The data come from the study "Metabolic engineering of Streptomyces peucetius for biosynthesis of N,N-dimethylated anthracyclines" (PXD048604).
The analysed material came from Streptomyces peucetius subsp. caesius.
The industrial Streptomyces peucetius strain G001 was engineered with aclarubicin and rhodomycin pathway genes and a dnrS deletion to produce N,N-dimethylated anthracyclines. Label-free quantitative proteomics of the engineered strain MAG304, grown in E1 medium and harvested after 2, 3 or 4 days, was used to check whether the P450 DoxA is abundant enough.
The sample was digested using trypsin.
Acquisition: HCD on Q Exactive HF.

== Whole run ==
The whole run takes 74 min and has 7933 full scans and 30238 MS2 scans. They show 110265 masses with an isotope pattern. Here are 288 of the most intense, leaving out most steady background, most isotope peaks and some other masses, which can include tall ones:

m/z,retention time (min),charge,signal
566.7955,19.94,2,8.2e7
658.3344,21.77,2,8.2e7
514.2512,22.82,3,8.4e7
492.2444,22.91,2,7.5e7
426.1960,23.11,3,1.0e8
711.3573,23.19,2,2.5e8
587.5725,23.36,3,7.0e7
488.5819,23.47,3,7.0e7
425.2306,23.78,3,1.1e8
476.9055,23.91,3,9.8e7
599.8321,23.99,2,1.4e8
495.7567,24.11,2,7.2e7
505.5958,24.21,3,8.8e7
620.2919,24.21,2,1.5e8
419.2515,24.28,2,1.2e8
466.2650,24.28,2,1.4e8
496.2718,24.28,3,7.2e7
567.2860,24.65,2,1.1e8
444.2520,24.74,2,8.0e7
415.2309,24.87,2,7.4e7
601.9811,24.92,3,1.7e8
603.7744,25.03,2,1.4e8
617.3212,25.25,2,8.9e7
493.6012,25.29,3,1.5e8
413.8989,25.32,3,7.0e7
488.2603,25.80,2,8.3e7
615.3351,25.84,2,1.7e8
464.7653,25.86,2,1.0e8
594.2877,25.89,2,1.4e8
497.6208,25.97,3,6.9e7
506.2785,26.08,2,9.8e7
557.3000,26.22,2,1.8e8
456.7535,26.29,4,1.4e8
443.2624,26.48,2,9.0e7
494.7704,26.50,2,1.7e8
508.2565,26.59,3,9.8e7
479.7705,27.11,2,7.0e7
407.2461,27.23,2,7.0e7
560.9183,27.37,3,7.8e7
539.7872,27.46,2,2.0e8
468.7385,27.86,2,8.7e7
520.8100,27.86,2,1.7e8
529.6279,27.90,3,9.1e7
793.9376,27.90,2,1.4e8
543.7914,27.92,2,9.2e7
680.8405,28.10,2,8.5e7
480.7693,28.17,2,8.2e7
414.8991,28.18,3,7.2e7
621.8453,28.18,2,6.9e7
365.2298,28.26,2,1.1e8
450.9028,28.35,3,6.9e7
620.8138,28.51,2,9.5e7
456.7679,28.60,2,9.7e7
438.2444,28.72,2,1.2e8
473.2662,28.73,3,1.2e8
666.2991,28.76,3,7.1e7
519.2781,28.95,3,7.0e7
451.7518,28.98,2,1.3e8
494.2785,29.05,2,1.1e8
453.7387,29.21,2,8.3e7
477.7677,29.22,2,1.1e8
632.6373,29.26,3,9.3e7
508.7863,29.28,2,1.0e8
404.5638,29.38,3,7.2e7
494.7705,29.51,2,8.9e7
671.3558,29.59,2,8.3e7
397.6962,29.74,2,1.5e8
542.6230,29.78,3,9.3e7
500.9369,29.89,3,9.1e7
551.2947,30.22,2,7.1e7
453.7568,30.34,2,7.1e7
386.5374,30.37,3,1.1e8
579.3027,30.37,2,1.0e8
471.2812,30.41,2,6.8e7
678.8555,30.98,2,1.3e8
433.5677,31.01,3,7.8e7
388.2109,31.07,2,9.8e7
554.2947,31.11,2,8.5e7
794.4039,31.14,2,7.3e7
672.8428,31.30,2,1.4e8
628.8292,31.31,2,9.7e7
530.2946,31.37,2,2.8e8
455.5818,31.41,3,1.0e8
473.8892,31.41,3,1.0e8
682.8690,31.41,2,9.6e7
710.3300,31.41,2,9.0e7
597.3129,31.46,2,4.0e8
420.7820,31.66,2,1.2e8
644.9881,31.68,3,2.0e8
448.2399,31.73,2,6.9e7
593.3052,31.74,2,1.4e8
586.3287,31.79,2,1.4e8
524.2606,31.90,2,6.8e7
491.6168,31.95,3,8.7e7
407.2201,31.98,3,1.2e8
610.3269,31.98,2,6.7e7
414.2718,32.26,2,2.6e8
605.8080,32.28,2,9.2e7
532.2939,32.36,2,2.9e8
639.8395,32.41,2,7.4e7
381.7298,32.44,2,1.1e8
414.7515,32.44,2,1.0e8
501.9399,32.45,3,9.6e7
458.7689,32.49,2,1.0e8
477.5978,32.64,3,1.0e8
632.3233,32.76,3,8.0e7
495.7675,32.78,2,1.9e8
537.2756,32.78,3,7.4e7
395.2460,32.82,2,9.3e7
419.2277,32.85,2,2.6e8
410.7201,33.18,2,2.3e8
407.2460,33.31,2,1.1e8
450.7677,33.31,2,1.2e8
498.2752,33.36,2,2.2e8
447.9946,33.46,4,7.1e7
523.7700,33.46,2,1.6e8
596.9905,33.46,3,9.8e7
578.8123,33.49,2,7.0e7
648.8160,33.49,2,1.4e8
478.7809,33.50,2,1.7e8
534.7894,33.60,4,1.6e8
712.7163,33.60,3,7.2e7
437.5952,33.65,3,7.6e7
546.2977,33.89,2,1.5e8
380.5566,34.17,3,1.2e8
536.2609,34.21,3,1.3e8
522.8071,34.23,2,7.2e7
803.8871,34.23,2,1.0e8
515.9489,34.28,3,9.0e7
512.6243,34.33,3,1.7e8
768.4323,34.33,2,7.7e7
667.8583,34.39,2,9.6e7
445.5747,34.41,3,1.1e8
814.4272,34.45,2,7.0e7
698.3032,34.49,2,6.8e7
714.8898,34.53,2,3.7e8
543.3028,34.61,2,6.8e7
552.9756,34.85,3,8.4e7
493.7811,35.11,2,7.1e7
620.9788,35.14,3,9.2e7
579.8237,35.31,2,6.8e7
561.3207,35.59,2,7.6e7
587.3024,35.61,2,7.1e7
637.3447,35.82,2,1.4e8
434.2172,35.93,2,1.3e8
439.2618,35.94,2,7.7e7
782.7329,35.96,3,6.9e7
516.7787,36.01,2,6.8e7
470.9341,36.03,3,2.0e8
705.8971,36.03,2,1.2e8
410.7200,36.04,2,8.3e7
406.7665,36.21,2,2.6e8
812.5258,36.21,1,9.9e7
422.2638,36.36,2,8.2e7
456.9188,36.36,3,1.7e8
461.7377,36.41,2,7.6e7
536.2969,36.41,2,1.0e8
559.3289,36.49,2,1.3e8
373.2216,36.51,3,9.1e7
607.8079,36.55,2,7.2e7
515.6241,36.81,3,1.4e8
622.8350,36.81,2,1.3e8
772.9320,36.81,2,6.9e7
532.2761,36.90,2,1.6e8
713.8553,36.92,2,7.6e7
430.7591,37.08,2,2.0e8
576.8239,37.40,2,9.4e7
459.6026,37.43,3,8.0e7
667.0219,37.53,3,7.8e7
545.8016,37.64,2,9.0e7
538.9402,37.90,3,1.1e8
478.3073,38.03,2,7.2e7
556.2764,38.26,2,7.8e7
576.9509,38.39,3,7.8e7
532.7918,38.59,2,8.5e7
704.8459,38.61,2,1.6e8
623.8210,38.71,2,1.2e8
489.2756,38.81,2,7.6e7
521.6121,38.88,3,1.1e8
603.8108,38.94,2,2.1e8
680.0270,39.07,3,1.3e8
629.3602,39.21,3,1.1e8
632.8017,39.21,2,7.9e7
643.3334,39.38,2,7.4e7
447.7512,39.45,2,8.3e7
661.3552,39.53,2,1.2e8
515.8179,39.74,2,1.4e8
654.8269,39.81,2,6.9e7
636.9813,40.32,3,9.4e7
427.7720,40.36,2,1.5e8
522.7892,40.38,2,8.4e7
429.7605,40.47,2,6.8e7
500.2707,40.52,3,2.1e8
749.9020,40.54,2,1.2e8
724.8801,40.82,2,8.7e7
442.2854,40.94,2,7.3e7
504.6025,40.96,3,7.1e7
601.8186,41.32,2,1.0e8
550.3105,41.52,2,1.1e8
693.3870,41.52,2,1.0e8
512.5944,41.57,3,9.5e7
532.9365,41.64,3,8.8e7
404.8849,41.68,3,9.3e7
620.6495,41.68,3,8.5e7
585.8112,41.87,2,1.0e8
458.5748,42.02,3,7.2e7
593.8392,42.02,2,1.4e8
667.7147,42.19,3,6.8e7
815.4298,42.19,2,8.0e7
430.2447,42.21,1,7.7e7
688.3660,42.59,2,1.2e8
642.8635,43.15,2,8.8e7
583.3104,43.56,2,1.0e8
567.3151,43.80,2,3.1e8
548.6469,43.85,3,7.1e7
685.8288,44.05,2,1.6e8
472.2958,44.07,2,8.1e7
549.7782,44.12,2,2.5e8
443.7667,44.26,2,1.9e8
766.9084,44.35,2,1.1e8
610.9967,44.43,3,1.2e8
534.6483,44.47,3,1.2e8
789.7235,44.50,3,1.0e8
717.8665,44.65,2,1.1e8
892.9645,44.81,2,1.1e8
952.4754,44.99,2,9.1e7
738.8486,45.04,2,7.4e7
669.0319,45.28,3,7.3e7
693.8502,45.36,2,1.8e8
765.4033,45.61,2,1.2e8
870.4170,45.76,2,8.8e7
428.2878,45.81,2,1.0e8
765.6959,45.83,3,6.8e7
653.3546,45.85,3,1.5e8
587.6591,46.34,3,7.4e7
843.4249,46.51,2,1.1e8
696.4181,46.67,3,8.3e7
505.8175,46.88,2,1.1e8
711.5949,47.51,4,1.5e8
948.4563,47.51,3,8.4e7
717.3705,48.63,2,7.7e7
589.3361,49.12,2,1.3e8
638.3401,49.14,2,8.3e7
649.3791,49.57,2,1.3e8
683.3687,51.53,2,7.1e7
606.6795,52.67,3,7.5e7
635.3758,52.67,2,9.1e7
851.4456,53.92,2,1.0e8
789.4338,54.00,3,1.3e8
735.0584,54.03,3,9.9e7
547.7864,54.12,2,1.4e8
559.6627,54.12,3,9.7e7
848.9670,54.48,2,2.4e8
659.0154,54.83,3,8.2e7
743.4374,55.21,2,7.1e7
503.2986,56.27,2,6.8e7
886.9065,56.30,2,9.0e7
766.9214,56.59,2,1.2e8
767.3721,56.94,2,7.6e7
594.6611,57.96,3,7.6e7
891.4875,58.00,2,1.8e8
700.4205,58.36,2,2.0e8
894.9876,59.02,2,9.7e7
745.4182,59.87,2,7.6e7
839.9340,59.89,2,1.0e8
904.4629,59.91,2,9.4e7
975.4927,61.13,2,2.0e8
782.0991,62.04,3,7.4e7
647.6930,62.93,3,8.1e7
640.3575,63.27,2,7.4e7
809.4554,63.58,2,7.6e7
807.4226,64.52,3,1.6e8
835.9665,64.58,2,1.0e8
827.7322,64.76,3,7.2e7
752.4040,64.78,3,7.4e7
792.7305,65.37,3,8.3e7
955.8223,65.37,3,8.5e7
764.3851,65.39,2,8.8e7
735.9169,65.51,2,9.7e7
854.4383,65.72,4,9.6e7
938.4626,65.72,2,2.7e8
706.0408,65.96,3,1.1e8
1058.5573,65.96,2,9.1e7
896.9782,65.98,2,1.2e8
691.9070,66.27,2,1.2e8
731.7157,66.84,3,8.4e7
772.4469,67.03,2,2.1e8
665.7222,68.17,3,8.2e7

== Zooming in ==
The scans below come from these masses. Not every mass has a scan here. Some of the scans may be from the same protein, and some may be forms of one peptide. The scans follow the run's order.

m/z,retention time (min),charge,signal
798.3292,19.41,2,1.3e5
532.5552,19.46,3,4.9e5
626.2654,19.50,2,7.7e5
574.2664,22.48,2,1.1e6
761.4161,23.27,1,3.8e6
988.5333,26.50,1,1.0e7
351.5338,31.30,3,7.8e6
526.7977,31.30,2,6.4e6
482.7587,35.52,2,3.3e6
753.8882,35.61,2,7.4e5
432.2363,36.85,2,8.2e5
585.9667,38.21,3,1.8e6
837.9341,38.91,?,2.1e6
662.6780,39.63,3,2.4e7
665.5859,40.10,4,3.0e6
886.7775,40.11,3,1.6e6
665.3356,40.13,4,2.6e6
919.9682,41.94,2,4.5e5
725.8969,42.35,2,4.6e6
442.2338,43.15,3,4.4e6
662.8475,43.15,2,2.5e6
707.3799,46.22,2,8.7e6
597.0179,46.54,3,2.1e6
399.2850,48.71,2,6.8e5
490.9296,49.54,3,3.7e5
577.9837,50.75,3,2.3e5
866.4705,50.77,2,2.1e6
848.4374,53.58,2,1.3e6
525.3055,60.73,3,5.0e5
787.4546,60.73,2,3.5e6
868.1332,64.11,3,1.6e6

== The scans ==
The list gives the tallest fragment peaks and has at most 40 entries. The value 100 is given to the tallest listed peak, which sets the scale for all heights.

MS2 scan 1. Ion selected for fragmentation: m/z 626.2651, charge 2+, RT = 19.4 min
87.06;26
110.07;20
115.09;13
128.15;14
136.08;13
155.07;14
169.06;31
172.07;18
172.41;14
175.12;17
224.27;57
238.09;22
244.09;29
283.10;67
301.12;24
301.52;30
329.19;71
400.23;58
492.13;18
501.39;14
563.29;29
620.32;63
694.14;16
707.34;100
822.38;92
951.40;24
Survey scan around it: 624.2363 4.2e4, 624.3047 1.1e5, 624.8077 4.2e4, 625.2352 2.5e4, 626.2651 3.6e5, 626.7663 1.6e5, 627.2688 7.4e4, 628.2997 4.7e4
Annotated peaks: {"175.12": "y1 +R", "329.19": "y3 +GP", "400.23": "y4 +A", "563.29": "y5 +Y", "620.32": "y6 +G", "707.34": "y7 +S", "822.38": "y8 +D", "301.12": "b3 +EGN", "169.06": "b2-H2O", "283.10": "b3-H2O", "172.07": "internal GN", "244.09": "internal NE", "87.06": "immonium N", "136.08": "immonium Y"}
Top candidate: EGNEDSGYAGPR
Probability correct: 0.99
Source protein: Stp1/IreP family PP2C-type Ser/Thr phosphatase (OGH68_18780, A0ABY6I8K0)

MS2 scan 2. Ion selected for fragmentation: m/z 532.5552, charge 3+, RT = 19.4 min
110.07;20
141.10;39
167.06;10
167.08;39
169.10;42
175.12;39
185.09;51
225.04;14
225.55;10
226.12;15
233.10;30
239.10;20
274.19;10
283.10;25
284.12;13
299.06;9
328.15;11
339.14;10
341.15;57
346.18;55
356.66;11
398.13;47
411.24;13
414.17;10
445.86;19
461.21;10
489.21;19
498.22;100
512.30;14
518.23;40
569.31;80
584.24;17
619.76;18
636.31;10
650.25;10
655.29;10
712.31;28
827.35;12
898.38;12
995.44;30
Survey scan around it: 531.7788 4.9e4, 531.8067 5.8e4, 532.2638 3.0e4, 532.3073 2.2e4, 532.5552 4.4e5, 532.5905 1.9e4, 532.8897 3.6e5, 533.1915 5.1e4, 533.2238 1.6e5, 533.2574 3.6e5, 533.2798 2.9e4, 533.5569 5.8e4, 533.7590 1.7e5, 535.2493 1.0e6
Annotated peaks: {"175.12": "y1 +R", "346.18": "y4 +GGG", "461.21": "y5 +N[Deamidated]", "518.23": "y6 +G", "655.29": "y7 +H", "328.15": "y7(2+)", "712.31": "y8 +G", "356.66": "y8(2+)", "414.17": "y9(2+) +D", "898.38": "y10 +A", "995.44": "y11 +P", "498.22": "y11(2+)", "584.24": "y13(2+) +GD", "619.76": "y14(2+) +A", "445.86": "y15(3+) +P", "489.21": "y11-H2O(2+)", "233.10": "a2", "141.10": "internal PA-CO", "169.10": "internal PA", "226.12": "internal PAG", "284.12": "internal DPA", "341.15": "internal PAGD", "110.07": "immonium H"}
Top candidate: EMPAGDPADGHGN[Deamidated]GGGR
Probability correct: 0.99

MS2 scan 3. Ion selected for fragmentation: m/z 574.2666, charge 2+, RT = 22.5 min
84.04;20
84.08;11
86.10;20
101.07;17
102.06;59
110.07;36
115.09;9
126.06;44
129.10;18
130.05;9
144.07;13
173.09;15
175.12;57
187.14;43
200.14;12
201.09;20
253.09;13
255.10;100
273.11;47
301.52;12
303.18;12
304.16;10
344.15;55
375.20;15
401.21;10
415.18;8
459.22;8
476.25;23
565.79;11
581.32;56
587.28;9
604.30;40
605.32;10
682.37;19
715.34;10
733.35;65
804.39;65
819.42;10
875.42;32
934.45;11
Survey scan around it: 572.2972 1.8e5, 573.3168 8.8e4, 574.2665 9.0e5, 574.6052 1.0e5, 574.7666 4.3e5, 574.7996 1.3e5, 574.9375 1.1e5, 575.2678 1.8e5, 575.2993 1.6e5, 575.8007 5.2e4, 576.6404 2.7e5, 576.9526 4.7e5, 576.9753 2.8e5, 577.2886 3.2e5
Annotated peaks: {"175.12": "y1 +R", "304.16": "y2 +E", "375.20": "y3 +A", "476.25": "y4 +T", "604.30": "y5 +Q", "733.35": "y6 +E", "804.39": "y7 +A", "875.42": "y8 +A", "144.07": "b1 +[Acetyl]-T", "273.11": "b2 +E", "344.15": "b3 +A", "415.18": "b4 +A", "459.22": "y4-NH3", "587.28": "y5-NH3", "715.34": "y6-H2O", "255.10": "b2-H2O", "173.09": "internal TA", "201.09": "internal EA", "84.04": "immonium E-H2O", "101.07": "immonium Q", "102.06": "immonium E"}
Top candidate: [Acetyl]-TEAAEQTAER
Probability correct: 0.99
Source protein: Response regulator transcription factor (OGH68_22270, A0ABY6IDJ7)

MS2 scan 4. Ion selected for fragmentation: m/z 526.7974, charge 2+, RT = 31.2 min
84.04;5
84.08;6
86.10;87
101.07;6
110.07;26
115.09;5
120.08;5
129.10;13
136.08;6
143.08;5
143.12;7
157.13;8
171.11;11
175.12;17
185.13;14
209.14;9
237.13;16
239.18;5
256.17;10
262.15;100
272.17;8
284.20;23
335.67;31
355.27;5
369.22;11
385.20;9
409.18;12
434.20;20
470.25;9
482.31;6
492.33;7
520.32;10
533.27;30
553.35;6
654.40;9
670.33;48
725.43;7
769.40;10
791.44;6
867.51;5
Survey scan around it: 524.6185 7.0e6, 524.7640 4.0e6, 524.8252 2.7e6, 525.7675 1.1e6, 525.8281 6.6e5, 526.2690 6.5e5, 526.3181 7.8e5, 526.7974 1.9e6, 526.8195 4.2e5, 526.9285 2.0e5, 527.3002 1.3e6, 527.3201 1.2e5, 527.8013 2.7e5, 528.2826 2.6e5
Annotated peaks: {"175.12": "y1 +R", "262.15": "y2 +S", "434.20": "y4 +GD", "533.27": "y5 +V", "670.33": "y6 +H", "335.67": "y6(2+)", "769.40": "y7 +V", "385.20": "y7(2+)", "470.25": "y9(2+) +GL", "171.11": "b2 +LG", "284.20": "b3 +L", "520.32": "b5 +VH", "791.44": "b8 +VGD", "143.12": "a2", "492.33": "a5", "209.14": "internal VH-CO", "237.13": "internal VH", "409.18": "internal HVGD", "86.10": "immonium L/I", "110.07": "immonium H"}
Top candidate: LGLVHVGDSR
Probability correct: 0.99
Source protein: Stp1/IreP family PP2C-type Ser/Thr phosphatase (OGH68_18780, A0ABY6I8K0)

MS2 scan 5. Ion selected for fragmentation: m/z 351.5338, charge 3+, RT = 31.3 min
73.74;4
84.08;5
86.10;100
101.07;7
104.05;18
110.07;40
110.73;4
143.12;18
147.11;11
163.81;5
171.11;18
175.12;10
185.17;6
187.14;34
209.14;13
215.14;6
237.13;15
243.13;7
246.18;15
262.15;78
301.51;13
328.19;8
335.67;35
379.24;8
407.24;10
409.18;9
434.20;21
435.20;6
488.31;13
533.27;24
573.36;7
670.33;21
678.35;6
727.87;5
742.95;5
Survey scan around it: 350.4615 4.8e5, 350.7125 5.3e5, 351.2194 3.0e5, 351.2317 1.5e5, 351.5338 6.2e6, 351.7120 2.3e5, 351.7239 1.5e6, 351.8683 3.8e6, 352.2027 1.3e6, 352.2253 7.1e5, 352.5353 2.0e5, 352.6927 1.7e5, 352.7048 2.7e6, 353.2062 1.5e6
The same neutral mass as scan 4, in a different charge state and at about the same time. Shared peaks include scan 4's b2, y1, y2, y4, y5, y6 and y6(2+).
Annotated peaks: {"175.12": "y1 +R", "262.15": "y2 +S", "434.20": "y4 +GD", "533.27": "y5 +V", "670.33": "y6 +H", "335.67": "y6(2+)", "171.11": "b2 +LG", "143.12": "a2", "209.14": "internal VH-CO", "237.13": "internal VH", "407.24": "internal GLVH", "409.18": "internal HVGD", "86.10": "immonium L/I", "110.07": "immonium H"}
Top candidate: LGLVHVGDSR
Probability correct: 0.99
Source protein: Stp1/IreP family PP2C-type Ser/Thr phosphatase (OGH68_18780, A0ABY6I8K0)

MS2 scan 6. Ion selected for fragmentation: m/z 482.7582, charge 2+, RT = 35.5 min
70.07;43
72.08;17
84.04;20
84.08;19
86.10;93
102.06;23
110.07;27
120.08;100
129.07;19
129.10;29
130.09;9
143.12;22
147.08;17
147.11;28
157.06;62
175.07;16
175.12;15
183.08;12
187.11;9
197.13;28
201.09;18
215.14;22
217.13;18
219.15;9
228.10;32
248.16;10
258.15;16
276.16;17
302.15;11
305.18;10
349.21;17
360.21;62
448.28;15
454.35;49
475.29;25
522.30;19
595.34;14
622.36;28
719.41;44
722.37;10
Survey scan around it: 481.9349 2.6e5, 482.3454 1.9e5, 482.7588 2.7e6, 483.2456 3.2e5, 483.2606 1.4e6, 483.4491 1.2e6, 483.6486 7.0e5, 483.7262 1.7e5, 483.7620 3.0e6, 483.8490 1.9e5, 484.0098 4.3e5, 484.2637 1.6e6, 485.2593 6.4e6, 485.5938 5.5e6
Annotated peaks: {"147.11": "y1 +K", "305.18": "y3 +SA", "475.29": "y5 +GL", "622.36": "y6 +F", "719.41": "y7 +P", "360.21": "y7(2+)", "175.07": "b2 +SS", "129.10": "y1-H2O", "130.09": "y1-NH3", "157.06": "b2-H2O", "228.10": "b3-H2O", "147.08": "a2", "258.15": "internal GLS", "302.15": "internal PFG", "70.07": "immonium P", "84.08": "immonium K-NH3", "86.10": "immonium L/I", "120.08": "immonium F"}
Top candidate: SSAPFGLSAK
Probability correct: 0.99

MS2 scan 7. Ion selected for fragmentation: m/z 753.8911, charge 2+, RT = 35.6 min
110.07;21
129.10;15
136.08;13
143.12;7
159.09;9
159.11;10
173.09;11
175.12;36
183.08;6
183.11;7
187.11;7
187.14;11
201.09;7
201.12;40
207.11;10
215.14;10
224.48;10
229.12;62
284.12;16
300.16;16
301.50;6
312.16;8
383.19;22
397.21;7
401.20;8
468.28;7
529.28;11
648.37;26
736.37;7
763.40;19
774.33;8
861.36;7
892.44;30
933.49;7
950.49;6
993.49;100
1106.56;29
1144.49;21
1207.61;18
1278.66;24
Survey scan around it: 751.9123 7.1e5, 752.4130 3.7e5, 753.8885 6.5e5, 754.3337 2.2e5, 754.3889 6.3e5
Annotated peaks: {"175.12": "y1 +R", "648.37": "y6", "763.40": "y7 +D", "892.44": "y8 +E", "993.49": "y9 +T", "1106.56": "y10 +I", "1207.61": "y11 +T", "1278.66": "y12 +A", "229.12": "b2 +VE", "300.16": "b3 +A", "401.20": "b4 +T", "383.19": "b4-H2O", "201.12": "a2", "173.09": "internal AT", "183.08": "internal EA-H2O", "187.14": "internal TI-CO", "201.09": "internal EA", "215.14": "internal TI"}
Top candidate: VEATITEDSLTTAR
Probability correct: 0.99
Source protein: Stp1/IreP family PP2C-type Ser/Thr phosphatase (OGH68_18780, A0ABY6I8K0)

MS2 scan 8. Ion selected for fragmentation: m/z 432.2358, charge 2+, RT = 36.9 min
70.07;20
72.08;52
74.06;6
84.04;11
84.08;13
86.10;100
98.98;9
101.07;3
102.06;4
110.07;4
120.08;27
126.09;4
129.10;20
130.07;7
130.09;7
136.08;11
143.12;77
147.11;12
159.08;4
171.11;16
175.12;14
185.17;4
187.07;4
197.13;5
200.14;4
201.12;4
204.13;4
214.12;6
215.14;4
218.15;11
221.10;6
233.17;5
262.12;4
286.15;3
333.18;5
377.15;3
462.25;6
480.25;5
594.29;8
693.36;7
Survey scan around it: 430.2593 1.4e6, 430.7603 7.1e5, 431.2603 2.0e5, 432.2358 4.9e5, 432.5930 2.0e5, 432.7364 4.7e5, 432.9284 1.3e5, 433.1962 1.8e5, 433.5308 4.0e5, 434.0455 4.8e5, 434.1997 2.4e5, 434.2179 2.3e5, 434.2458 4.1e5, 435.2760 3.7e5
Annotated peaks: {"147.11": "y1 +K", "218.15": "y2 +A", "333.18": "y3 +D", "480.25": "y4 +F", "594.29": "y5 +N", "693.36": "y6 +V", "171.11": "b2 +GL", "129.10": "y1-H2O", "130.09": "y1-NH3", "200.14": "y2-H2O", "201.12": "y2-NH3", "143.12": "a2", "159.08": "internal DA-CO", "187.07": "internal DA", "214.12": "internal VN", "262.12": "internal NF", "377.15": "internal NFD", "72.08": "immonium V", "84.08": "immonium K-NH3", "86.10": "immonium L/I", "120.08": "immonium F"}
Top candidate: GLVNFDAK
Probability correct: 0.99
Source protein: Glutamate 5-kinase (proB, A0ABY6I5H9)

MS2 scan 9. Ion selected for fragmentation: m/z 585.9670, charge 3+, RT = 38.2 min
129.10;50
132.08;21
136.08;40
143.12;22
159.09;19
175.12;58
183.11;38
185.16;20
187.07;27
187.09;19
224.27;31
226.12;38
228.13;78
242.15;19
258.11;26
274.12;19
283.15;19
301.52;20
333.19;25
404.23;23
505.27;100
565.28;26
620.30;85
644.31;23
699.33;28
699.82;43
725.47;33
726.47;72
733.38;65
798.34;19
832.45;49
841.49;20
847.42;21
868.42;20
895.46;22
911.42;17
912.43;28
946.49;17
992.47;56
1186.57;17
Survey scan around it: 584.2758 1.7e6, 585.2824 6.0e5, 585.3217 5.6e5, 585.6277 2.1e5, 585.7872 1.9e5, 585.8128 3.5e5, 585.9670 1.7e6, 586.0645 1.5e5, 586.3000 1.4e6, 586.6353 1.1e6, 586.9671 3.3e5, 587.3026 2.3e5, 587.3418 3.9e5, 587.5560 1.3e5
Annotated peaks: {"175.12": "y1 +R", "333.19": "y3 +TG", "404.23": "y4 +A", "505.27": "y5 +T", "620.30": "y6 +D", "733.38": "y7 +I", "832.45": "y8 +V", "565.28": "y10(2+) +HC[Carbamidomethyl]", "1186.57": "y11 +G", "644.31": "y12(2+) +T", "228.13": "b3 +AGV", "699.33": "y13-H2O(2+)", "699.82": "y13-NH3(2+)", "242.15": "internal LQ"}
Top candidate: AGVLQTGHC[Carbamidomethyl]VIDTATGR
Probability correct: 0.99

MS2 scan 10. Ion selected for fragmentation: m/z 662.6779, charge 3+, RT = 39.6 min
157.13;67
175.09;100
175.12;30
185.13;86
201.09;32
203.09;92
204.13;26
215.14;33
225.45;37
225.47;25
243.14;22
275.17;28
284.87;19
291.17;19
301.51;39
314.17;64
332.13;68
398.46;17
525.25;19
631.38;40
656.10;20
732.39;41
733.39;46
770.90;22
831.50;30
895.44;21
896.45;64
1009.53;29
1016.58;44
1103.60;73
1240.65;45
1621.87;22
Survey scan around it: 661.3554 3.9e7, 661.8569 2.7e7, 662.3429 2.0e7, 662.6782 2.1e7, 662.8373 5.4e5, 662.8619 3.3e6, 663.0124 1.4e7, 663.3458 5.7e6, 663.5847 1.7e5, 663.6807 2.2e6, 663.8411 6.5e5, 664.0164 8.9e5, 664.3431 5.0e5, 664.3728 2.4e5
Annotated peaks: none made
Top candidate: unassigned

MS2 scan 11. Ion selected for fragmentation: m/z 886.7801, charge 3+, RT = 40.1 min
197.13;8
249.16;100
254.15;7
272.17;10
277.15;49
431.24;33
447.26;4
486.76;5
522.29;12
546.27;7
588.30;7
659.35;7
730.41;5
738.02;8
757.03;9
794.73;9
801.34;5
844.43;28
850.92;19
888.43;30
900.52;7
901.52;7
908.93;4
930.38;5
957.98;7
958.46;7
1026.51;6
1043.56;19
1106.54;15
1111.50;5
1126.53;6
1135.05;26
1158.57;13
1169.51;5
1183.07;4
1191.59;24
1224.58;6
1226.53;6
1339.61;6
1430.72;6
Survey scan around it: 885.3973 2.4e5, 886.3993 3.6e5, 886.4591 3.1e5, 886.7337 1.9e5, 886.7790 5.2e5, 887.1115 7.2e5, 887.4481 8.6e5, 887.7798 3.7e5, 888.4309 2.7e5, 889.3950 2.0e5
Annotated peaks: {"431.24": "y3 +QQR", "546.27": "y4 +D", "659.35": "y5 +L", "844.43": "y7 +GQ", "486.76": "y8(2+) +K", "1043.56": "y9 +A", "522.29": "y9(2+)", "1158.57": "y10 +D", "850.92": "y15(2+)", "957.98": "y17(2+) +VD", "1106.54": "y20(2+) +PAE", "1135.05": "y21(2+) +G", "757.03": "y21(3+)", "1191.59": "y22(2+) +L", "794.73": "y22(3+)", "277.15": "b2 +YI", "447.26": "b4 +LG", "1126.53": "y21-NH3(2+)", "1183.07": "y22-NH3(2+)", "249.16": "a2"}
Top candidate: YILGPAEVDGRDVDDAKGQLDQQR
Probability correct: 0.99

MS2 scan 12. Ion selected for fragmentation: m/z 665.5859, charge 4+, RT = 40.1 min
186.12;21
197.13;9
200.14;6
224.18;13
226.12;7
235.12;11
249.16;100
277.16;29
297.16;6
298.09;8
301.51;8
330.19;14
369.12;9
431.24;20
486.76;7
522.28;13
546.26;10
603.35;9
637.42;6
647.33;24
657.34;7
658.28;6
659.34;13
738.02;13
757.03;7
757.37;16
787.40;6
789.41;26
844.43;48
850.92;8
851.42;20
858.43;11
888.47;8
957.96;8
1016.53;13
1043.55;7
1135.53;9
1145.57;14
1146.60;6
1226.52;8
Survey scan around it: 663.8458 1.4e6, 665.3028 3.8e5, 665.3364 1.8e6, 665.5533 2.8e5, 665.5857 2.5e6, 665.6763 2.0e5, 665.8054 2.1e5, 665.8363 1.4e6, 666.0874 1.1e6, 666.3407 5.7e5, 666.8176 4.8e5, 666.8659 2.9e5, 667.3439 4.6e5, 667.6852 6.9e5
Annotated peaks: {"431.24": "y3 +QQR", "546.26": "y4 +D", "659.34": "y5 +L", "787.40": "y6 +Q", "844.43": "y7 +G", "486.76": "y8(2+) +K", "1043.55": "y9 +A", "522.28": "y9(2+)", "850.92": "y15(2+)", "957.96": "y17(2+) +VD", "738.02": "y20(3+) +PAE", "757.03": "y21(3+) +G", "277.16": "b2 +YI", "249.16": "a2", "186.12": "internal KG", "200.14": "internal AK", "226.12": "internal GPA", "757.37": "y21(3+) iso1", "851.42": "y15(2+) iso1"}
Top candidate: YILGPAEVDGRDVDDAKGQLDQQR at M+1
Probability correct: 0.99

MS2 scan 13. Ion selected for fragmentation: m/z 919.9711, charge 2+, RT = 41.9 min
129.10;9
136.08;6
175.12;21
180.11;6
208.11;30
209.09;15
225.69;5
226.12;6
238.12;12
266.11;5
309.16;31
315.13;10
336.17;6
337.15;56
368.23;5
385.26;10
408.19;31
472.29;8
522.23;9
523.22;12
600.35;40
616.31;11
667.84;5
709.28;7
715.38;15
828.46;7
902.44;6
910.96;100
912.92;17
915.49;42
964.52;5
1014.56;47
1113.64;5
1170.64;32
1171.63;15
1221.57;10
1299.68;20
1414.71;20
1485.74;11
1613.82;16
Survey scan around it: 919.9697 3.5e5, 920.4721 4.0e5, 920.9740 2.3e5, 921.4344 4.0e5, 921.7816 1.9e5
Annotated peaks: {"175.12": "y1 +R", "385.26": "y3 +PI", "472.29": "y4 +S", "600.35": "y5 +Q", "715.38": "y6 +D", "828.46": "y7 +I", "915.49": "y8 +S", "1014.56": "y9 +V", "1113.64": "y10 +V", "1170.64": "y11 +G", "1299.68": "y12 +E", "1414.71": "y13 +D", "1485.74": "y14 +A", "1613.82": "y16 +GA", "226.12": "b2 +QP", "368.23": "y3-NH3", "208.11": "b2-H2O", "209.09": "b2-NH3", "266.11": "b3-NH3", "336.17": "b4-H2O", "337.15": "b4-NH3", "408.19": "b5-NH3", "522.23": "b6-H2O", "523.22": "b6-NH3", "709.28": "b8-NH3", "1221.57": "b13-H2O", "910.96": "prec-H2O(2+)", "315.13": "internal GAAD"}
Top candidate: QPGAADEGVVSIDQSPIR
Probability correct: 0.99

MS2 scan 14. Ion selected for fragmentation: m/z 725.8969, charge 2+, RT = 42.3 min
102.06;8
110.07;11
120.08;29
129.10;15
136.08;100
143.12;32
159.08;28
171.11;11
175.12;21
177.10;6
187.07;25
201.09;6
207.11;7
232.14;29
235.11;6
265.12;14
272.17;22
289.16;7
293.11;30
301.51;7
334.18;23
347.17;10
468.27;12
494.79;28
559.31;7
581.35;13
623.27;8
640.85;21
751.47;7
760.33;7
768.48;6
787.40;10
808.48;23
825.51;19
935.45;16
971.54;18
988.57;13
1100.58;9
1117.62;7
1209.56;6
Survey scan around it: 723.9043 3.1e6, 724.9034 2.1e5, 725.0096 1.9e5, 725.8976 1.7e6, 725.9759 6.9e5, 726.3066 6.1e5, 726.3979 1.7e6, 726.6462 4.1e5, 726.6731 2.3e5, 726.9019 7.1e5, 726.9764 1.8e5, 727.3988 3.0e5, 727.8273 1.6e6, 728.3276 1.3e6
Annotated peaks: {"175.12": "y1 +R", "272.17": "y2 +P", "768.48": "y7", "825.51": "y8 +G", "988.57": "y9 +Y", "494.79": "y9(2+)", "1117.62": "y10 +E", "559.31": "y10(2+)", "640.85": "y11(2+) +Y", "171.11": "b2 +GI", "334.18": "b3 +Y", "468.27": "y4-NH3", "581.35": "y5-NH3", "808.48": "y8-NH3", "971.54": "y9-NH3", "1100.58": "y10-NH3", "143.12": "a2", "265.12": "internal YE-CO", "293.11": "internal YE", "102.06": "immonium E", "136.08": "immonium Y"}
Top candidate: GIYEYGGILGRPR
Probability correct: 0.99

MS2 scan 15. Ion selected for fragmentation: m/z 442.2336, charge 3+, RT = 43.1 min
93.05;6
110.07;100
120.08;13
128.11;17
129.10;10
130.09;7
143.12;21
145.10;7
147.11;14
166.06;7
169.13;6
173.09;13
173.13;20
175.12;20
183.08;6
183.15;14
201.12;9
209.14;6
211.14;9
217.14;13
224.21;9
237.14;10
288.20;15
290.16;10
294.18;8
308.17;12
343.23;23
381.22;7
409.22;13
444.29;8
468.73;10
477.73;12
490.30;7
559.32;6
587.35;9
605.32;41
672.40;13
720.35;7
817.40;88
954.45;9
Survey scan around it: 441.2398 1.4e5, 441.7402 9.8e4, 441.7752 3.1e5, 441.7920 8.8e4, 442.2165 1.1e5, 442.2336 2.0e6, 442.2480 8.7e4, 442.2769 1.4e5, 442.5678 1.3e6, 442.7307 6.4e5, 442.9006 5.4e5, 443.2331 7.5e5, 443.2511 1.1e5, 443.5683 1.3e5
Annotated peaks: {"175.12": "y1 +R", "288.20": "y2 +L", "605.32": "y4 +WM", "720.35": "y5 +D", "817.40": "y6 +P", "954.45": "y7 +H", "477.73": "y7(2+)", "201.12": "b2 +VT", "468.73": "y7-H2O(2+)", "173.13": "a2", "145.10": "internal TA-CO", "173.09": "internal TA", "209.14": "internal VH-CO", "237.14": "internal VH", "308.17": "internal AVH", "409.22": "internal TAVH", "110.07": "immonium H"}
Top candidate: VTAVHPDWMLR
Probability correct: 0.99

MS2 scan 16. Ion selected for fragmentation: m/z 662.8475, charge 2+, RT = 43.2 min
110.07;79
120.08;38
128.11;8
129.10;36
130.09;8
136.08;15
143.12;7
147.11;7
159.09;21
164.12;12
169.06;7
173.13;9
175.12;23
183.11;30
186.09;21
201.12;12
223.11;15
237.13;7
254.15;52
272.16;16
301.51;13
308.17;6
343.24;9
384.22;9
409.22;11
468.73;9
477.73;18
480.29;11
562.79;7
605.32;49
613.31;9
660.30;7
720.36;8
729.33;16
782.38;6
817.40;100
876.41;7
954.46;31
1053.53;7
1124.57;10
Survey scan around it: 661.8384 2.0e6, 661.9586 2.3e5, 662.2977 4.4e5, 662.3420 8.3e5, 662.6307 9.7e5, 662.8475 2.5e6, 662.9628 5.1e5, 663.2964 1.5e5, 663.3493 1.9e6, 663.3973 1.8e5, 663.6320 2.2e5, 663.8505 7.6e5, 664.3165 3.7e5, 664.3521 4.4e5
Same neutral mass as scan 15, in a different charge state and at about the same time. The peaks in common include scan 15's b2, y1, y4, y6, y7 and y7(2+).
Annotated peaks: {"175.12": "y1 +R", "605.32": "y4 +WML", "817.40": "y6 +PD", "954.46": "y7 +H", "477.73": "y7(2+)", "1053.53": "y8 +V", "1124.57": "y9 +A", "562.79": "y9(2+)", "613.31": "y10(2+) +T", "201.12": "b2 +VT", "272.16": "b3 +A", "468.73": "y7-H2O(2+)", "183.11": "b2-H2O", "254.15": "b3-H2O", "173.13": "a2", "237.13": "internal VH", "308.17": "internal AVH", "409.22": "internal TAVH", "110.07": "immonium H", "159.09": "immonium W"}
Top candidate: VTAVHPDWMLR
Probability correct: 0.99

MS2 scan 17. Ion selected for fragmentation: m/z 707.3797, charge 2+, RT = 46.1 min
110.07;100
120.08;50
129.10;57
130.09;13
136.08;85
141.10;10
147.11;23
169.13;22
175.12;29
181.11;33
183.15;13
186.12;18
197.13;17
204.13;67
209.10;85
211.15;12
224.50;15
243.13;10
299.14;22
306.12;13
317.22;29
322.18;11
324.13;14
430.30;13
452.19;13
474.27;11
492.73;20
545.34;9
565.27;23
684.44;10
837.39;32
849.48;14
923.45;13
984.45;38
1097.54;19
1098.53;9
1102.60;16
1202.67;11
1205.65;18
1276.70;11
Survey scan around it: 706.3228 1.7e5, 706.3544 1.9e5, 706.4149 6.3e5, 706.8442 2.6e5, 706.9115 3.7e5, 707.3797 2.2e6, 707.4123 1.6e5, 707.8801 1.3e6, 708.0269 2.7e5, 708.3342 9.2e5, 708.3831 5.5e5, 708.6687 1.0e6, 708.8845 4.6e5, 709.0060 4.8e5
Annotated peaks: {"147.11": "y1 +K", "204.13": "y2 +G", "317.22": "y3 +L", "430.30": "y4 +L", "849.48": "y8", "1205.65": "y11 +DQL", "1276.70": "y12 +A", "209.10": "b2 +HA", "324.13": "b3 +D", "452.19": "b4 +Q", "565.27": "b5 +L", "837.39": "b8 +SAN", "984.45": "b9 +F", "492.73": "b9(2+)", "1097.54": "b10 +L", "129.10": "y1-H2O", "130.09": "y1-NH3", "186.12": "y2-H2O", "306.12": "b3-H2O", "181.11": "a2", "110.07": "immonium H", "120.08": "immonium F"}
Top candidate: HADQLSANFLLGK
Probability correct: 0.99

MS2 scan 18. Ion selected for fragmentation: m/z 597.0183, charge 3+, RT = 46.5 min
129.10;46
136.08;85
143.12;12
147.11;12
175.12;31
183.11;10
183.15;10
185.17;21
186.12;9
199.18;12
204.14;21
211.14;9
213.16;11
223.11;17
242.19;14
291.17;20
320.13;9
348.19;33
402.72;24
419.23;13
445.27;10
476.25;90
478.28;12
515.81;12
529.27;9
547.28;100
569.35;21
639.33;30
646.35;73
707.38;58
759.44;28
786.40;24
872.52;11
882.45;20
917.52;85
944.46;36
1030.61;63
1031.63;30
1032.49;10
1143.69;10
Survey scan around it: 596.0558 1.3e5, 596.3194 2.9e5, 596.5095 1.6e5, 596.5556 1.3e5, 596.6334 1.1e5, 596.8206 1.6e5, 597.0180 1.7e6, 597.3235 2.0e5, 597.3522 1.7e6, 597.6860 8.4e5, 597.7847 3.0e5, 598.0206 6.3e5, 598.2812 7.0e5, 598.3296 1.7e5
Annotated peaks: {"147.11": "y1 +K", "204.14": "y2 +G", "291.17": "y3 +S", "348.19": "y4 +G", "419.23": "y5 +A", "476.25": "y6 +G", "547.28": "y7 +A", "646.35": "y8 +V", "759.44": "y9 +I", "872.52": "y10 +L", "478.28": "b5", "707.38": "b8 +TGA", "402.72": "b9(2+) +P", "917.52": "b10 +L", "1030.61": "b11 +L", "515.81": "b11(2+)", "1143.69": "b12 +I", "129.10": "y1-H2O", "186.12": "y2-H2O", "529.27": "y7-H2O", "183.15": "internal PL-CO", "185.17": "internal IV-CO", "211.14": "internal PL", "213.16": "internal IV"}
Top candidate: AAVVHTGAPLLIVAGAGSGK
Probability correct: 0.99

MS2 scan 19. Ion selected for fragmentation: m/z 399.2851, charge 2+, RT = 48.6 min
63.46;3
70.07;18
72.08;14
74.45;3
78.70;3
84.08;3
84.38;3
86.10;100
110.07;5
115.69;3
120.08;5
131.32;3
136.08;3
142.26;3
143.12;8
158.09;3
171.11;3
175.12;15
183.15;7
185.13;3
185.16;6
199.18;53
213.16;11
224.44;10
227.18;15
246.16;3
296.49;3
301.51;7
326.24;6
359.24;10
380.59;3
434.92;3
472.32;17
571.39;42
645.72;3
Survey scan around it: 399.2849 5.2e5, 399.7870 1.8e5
Annotated peaks: {"175.12": "y1 +R", "246.16": "y2 +A", "359.24": "y3 +L", "472.32": "y4 +L", "571.39": "y5 +V", "227.18": "b2 +LI", "326.24": "b3 +V", "158.09": "y1-NH3", "199.18": "a2", "185.13": "internal LA", "185.16": "internal IV-CO", "213.16": "internal IV", "72.08": "immonium V", "86.10": "immonium L/I"}
Top candidate: LIVLLAR
Probability correct: 0.65
Other contenders: LLVLLAR, 0.25
I/L variants: identical fragment masses.
Source protein: Lrp/AsnC family transcriptional regulator (OGH68_13305, A0ABY6I5U5)

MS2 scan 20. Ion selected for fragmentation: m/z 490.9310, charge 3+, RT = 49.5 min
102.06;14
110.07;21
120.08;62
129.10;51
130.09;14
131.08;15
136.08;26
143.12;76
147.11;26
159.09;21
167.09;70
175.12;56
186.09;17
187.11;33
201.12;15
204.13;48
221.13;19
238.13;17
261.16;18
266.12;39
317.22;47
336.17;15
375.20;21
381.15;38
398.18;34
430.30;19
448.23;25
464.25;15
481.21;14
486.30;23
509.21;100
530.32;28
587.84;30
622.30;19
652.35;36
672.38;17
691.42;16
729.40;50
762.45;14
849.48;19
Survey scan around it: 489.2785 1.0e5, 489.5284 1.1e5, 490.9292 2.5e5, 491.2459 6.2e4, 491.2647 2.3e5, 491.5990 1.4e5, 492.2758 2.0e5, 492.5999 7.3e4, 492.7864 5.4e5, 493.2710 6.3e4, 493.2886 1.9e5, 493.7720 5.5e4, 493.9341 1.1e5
Relative to scan 17, the neutral mass is about 57.03 Da heavier. Shared peaks include that scan's y1, y2, y3 and y4. Shifted by that mass: scan 17's b2 to 266.12, b3 to 381.15, b4 to 509.21, b5 to 622.30.
Annotated peaks: {"147.11": "y1 +K", "204.13": "y2 +G", "317.22": "y3 +L", "430.30": "y4 +L", "691.42": "y6 +NF", "762.45": "y7 +A", "266.12": "b2 +[Carbamidomethyl]-HA", "381.15": "b3 +D", "509.21": "b4 +Q", "622.30": "b5 +L", "129.10": "y1-H2O", "130.09": "y1-NH3", "187.11": "y2-NH3", "167.09": "a1", "238.13": "a2", "481.21": "a4", "186.09": "internal AN", "201.12": "internal LS", "261.16": "internal FL", "375.20": "internal NFL", "110.07": "immonium H", "120.08": "immonium F"}
Top candidate: [Carbamidomethyl]-HADQLSANFLLGK
Probability correct: 0.50
Other contenders: H[Carbamidomethyl]ADQLSANFLLGK, 0.20
These differ only in where the modification sits.

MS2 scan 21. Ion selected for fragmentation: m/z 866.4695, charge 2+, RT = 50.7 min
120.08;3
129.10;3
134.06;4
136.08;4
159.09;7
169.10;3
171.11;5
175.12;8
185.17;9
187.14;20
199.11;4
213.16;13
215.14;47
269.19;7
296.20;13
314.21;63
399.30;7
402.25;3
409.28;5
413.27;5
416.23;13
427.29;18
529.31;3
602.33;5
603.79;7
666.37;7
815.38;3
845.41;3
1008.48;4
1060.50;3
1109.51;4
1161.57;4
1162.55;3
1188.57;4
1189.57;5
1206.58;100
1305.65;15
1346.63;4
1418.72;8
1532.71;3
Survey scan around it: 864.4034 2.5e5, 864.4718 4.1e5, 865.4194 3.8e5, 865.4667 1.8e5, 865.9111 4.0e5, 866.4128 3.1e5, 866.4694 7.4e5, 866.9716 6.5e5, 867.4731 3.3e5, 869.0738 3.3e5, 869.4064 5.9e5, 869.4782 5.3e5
Annotated peaks: {"175.12": "y1 +R", "402.25": "y3 +NI", "602.33": "y5 +AE", "845.41": "y7 +NE", "1008.48": "y8 +Y", "1206.58": "y10 +PT", "603.79": "y10(2+)", "1305.65": "y11 +V", "1418.72": "y12 +I", "215.14": "b2 +TL", "314.21": "b3 +V", "427.29": "b4 +I", "1188.57": "y10-H2O", "296.20": "b3-H2O", "409.28": "b4-H2O", "187.14": "a2", "399.30": "a4", "171.11": "internal PT-CO", "185.17": "internal LV-CO", "199.11": "internal PT", "213.16": "internal LV", "136.08": "immonium Y", "1189.57": "y10-H2O iso1"}
Top candidate: TLVIVPTYNEAENIR
Probability correct: 0.99

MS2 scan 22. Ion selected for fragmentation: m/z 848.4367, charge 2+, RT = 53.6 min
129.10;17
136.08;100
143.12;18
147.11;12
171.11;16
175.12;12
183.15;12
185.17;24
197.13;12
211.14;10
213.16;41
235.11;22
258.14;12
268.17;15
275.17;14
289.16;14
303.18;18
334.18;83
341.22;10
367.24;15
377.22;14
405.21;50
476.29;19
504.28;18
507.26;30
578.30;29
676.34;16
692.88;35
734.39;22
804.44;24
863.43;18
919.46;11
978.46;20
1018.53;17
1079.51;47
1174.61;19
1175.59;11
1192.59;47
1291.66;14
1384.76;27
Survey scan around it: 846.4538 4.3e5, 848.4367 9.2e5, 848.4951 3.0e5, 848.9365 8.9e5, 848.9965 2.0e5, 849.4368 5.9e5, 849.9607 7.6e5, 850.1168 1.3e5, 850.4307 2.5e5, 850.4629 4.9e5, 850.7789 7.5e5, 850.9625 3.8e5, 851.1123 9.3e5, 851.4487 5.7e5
Annotated peaks: {"147.11": "y1 +K", "275.17": "y2 +Q", "507.26": "y4 +TM", "578.30": "y5 +A", "734.39": "y7 +GV", "863.43": "y8 +E", "978.46": "y9 +D", "1079.51": "y10 +T", "1192.59": "y11 +L", "1291.66": "y12 +V", "171.11": "b2 +GL", "334.18": "b3 +Y", "405.21": "b4 +A", "504.28": "b5 +V", "129.10": "y1-H2O", "258.14": "y2-NH3", "143.12": "a2", "377.22": "a4", "185.17": "internal VL-CO", "213.16": "internal VL", "235.11": "internal YA", "136.08": "immonium Y"}
Top candidate: GLYAVLTDEGVATMQK
Probability correct: 0.99

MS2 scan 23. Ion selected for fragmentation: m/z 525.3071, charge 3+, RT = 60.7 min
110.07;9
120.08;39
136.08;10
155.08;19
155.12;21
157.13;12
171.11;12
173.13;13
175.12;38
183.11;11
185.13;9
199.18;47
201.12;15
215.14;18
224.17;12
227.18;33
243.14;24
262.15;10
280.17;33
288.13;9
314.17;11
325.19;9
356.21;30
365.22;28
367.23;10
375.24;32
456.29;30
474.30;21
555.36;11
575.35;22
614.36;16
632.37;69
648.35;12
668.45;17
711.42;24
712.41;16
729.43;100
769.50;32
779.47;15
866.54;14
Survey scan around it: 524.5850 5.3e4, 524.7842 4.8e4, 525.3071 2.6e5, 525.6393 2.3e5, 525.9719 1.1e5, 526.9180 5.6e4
Annotated peaks: {"175.12": "y1 +R", "262.15": "y2 +S", "375.24": "y3 +L", "474.30": "y4 +V", "575.35": "y5 +T", "632.37": "y6 +G", "729.43": "y7 +P", "365.22": "y7(2+)", "227.18": "b2 +LL", "456.29": "y4-H2O", "614.36": "y6-H2O", "711.42": "y7-H2O", "356.21": "y7-H2O(2+)", "199.18": "a2", "155.08": "internal PG", "173.13": "internal TV-CO", "183.11": "internal TV-H2O", "201.12": "internal TV", "215.14": "internal LE-CO", "243.14": "internal LE", "120.08": "immonium F"}
Top candidate: LLLEFSAAPGTVLSR
Probability correct: 0.99

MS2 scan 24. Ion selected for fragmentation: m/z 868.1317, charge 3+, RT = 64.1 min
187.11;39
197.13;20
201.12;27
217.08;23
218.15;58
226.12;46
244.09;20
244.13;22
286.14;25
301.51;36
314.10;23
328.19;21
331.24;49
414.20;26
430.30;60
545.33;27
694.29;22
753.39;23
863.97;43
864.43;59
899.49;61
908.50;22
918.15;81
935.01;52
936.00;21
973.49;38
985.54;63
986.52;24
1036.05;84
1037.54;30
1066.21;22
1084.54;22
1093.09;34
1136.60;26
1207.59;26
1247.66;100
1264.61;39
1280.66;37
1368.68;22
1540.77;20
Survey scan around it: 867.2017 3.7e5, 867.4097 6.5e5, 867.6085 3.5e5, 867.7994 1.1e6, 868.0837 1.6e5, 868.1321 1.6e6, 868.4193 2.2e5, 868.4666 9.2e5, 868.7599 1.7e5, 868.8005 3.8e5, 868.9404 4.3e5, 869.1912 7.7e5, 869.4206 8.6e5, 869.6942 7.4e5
Annotated peaks: {"218.15": "y2 +AK", "331.24": "y3 +L", "430.30": "y4 +V", "545.33": "y5 +D", "863.97": "y17(2+)", "899.49": "y18(2+) +A", "935.01": "y19(2+) +A", "985.54": "y20(2+) +T", "1036.05": "y21(2+) +T", "244.13": "b3 +VGS", "201.12": "y2-NH3", "226.12": "b3-H2O", "286.14": "internal GLD", "328.19": "internal LVD"}
Top candidate: VGSSSLTTAAGGLDADRVDALVDVLAK at M+1
Probability correct: 0.90
Source protein: Glutamate 5-kinase (proB, A0ABY6I5H9)

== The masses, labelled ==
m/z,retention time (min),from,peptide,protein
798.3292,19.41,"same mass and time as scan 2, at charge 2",EMPAGDPADGHGN[Deamidated]GGGR,-
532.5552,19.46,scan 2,EMPAGDPADGHGN[Deamidated]GGGR,-
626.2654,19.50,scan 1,EGNEDSGYAGPR,Stp1/IreP family PP2C-type Ser/Thr phosphatase (A0ABY6I8K0)
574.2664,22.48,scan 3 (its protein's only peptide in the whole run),[Acetyl]-TEAAEQTAER,Response regulator transcription factor (A0ABY6IDJ7) (rests on one peptide)
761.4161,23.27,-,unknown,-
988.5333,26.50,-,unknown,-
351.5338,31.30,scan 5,LGLVHVGDSR,Stp1/IreP family PP2C-type Ser/Thr phosphatase (A0ABY6I8K0)
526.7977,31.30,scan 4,LGLVHVGDSR,Stp1/IreP family PP2C-type Ser/Thr phosphatase (A0ABY6I8K0)
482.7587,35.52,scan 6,SSAPFGLSAK,-
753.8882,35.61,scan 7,VEATITEDSLTTAR,Stp1/IreP family PP2C-type Ser/Thr phosphatase (A0ABY6I8K0)
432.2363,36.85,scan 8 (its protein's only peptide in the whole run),GLVNFDAK,proB (rests on one peptide)
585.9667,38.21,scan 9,AGVLQTGHC[Carbamidomethyl]VIDTATGR,-
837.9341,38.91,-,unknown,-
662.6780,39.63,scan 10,unknown,-
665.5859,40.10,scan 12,YILGPAEVDGRDVDDAKGQLDQQR at M+1,-
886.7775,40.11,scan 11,YILGPAEVDGRDVDDAKGQLDQQR,-
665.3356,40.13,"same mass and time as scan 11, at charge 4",YILGPAEVDGRDVDDAKGQLDQQR,-
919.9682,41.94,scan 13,QPGAADEGVVSIDQSPIR,-
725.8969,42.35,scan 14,GIYEYGGILGRPR,-
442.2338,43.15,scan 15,VTAVHPDWMLR,-
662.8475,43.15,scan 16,VTAVHPDWMLR,-
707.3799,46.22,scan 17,HADQLSANFLLGK,-
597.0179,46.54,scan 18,AAVVHTGAPLLIVAGAGSGK,-
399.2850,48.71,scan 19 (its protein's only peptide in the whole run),LIVLLAR (I or L uncertain),Lrp/AsnC family transcriptional regulator (A0ABY6I5U5) (rests on one peptide)
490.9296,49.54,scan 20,[Carbamidomethyl]-HADQLSANFLLGK (uncertain),-
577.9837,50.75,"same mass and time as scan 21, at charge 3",TLVIVPTYNEAENIR,-
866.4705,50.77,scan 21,TLVIVPTYNEAENIR,-
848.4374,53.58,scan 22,GLYAVLTDEGVATMQK,-
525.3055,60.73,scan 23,LLLEFSAAPGTVLSR,-
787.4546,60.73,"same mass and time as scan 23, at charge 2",LLLEFSAAPGTVLSR,-
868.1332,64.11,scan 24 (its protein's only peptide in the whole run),VGSSSLTTAAGGLDADRVDALVDVLAK at M+1,proB (rests on one peptide)

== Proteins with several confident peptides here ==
- Scans 1, 4, 5 and 7: 3 peptides of Stp1/IreP family PP2C-type Ser/Thr phosphatase (OGH68_18780, A0ABY6I8K0). These scans cover residues 18-29, 108-117 and 409-422 of its 499 residues.
- Scans 8 and 24: 2 peptides of Glutamate 5-kinase (proB, A0ABY6I5H9). These scans cover residues 16-42 and 330-337 of its 373 residues.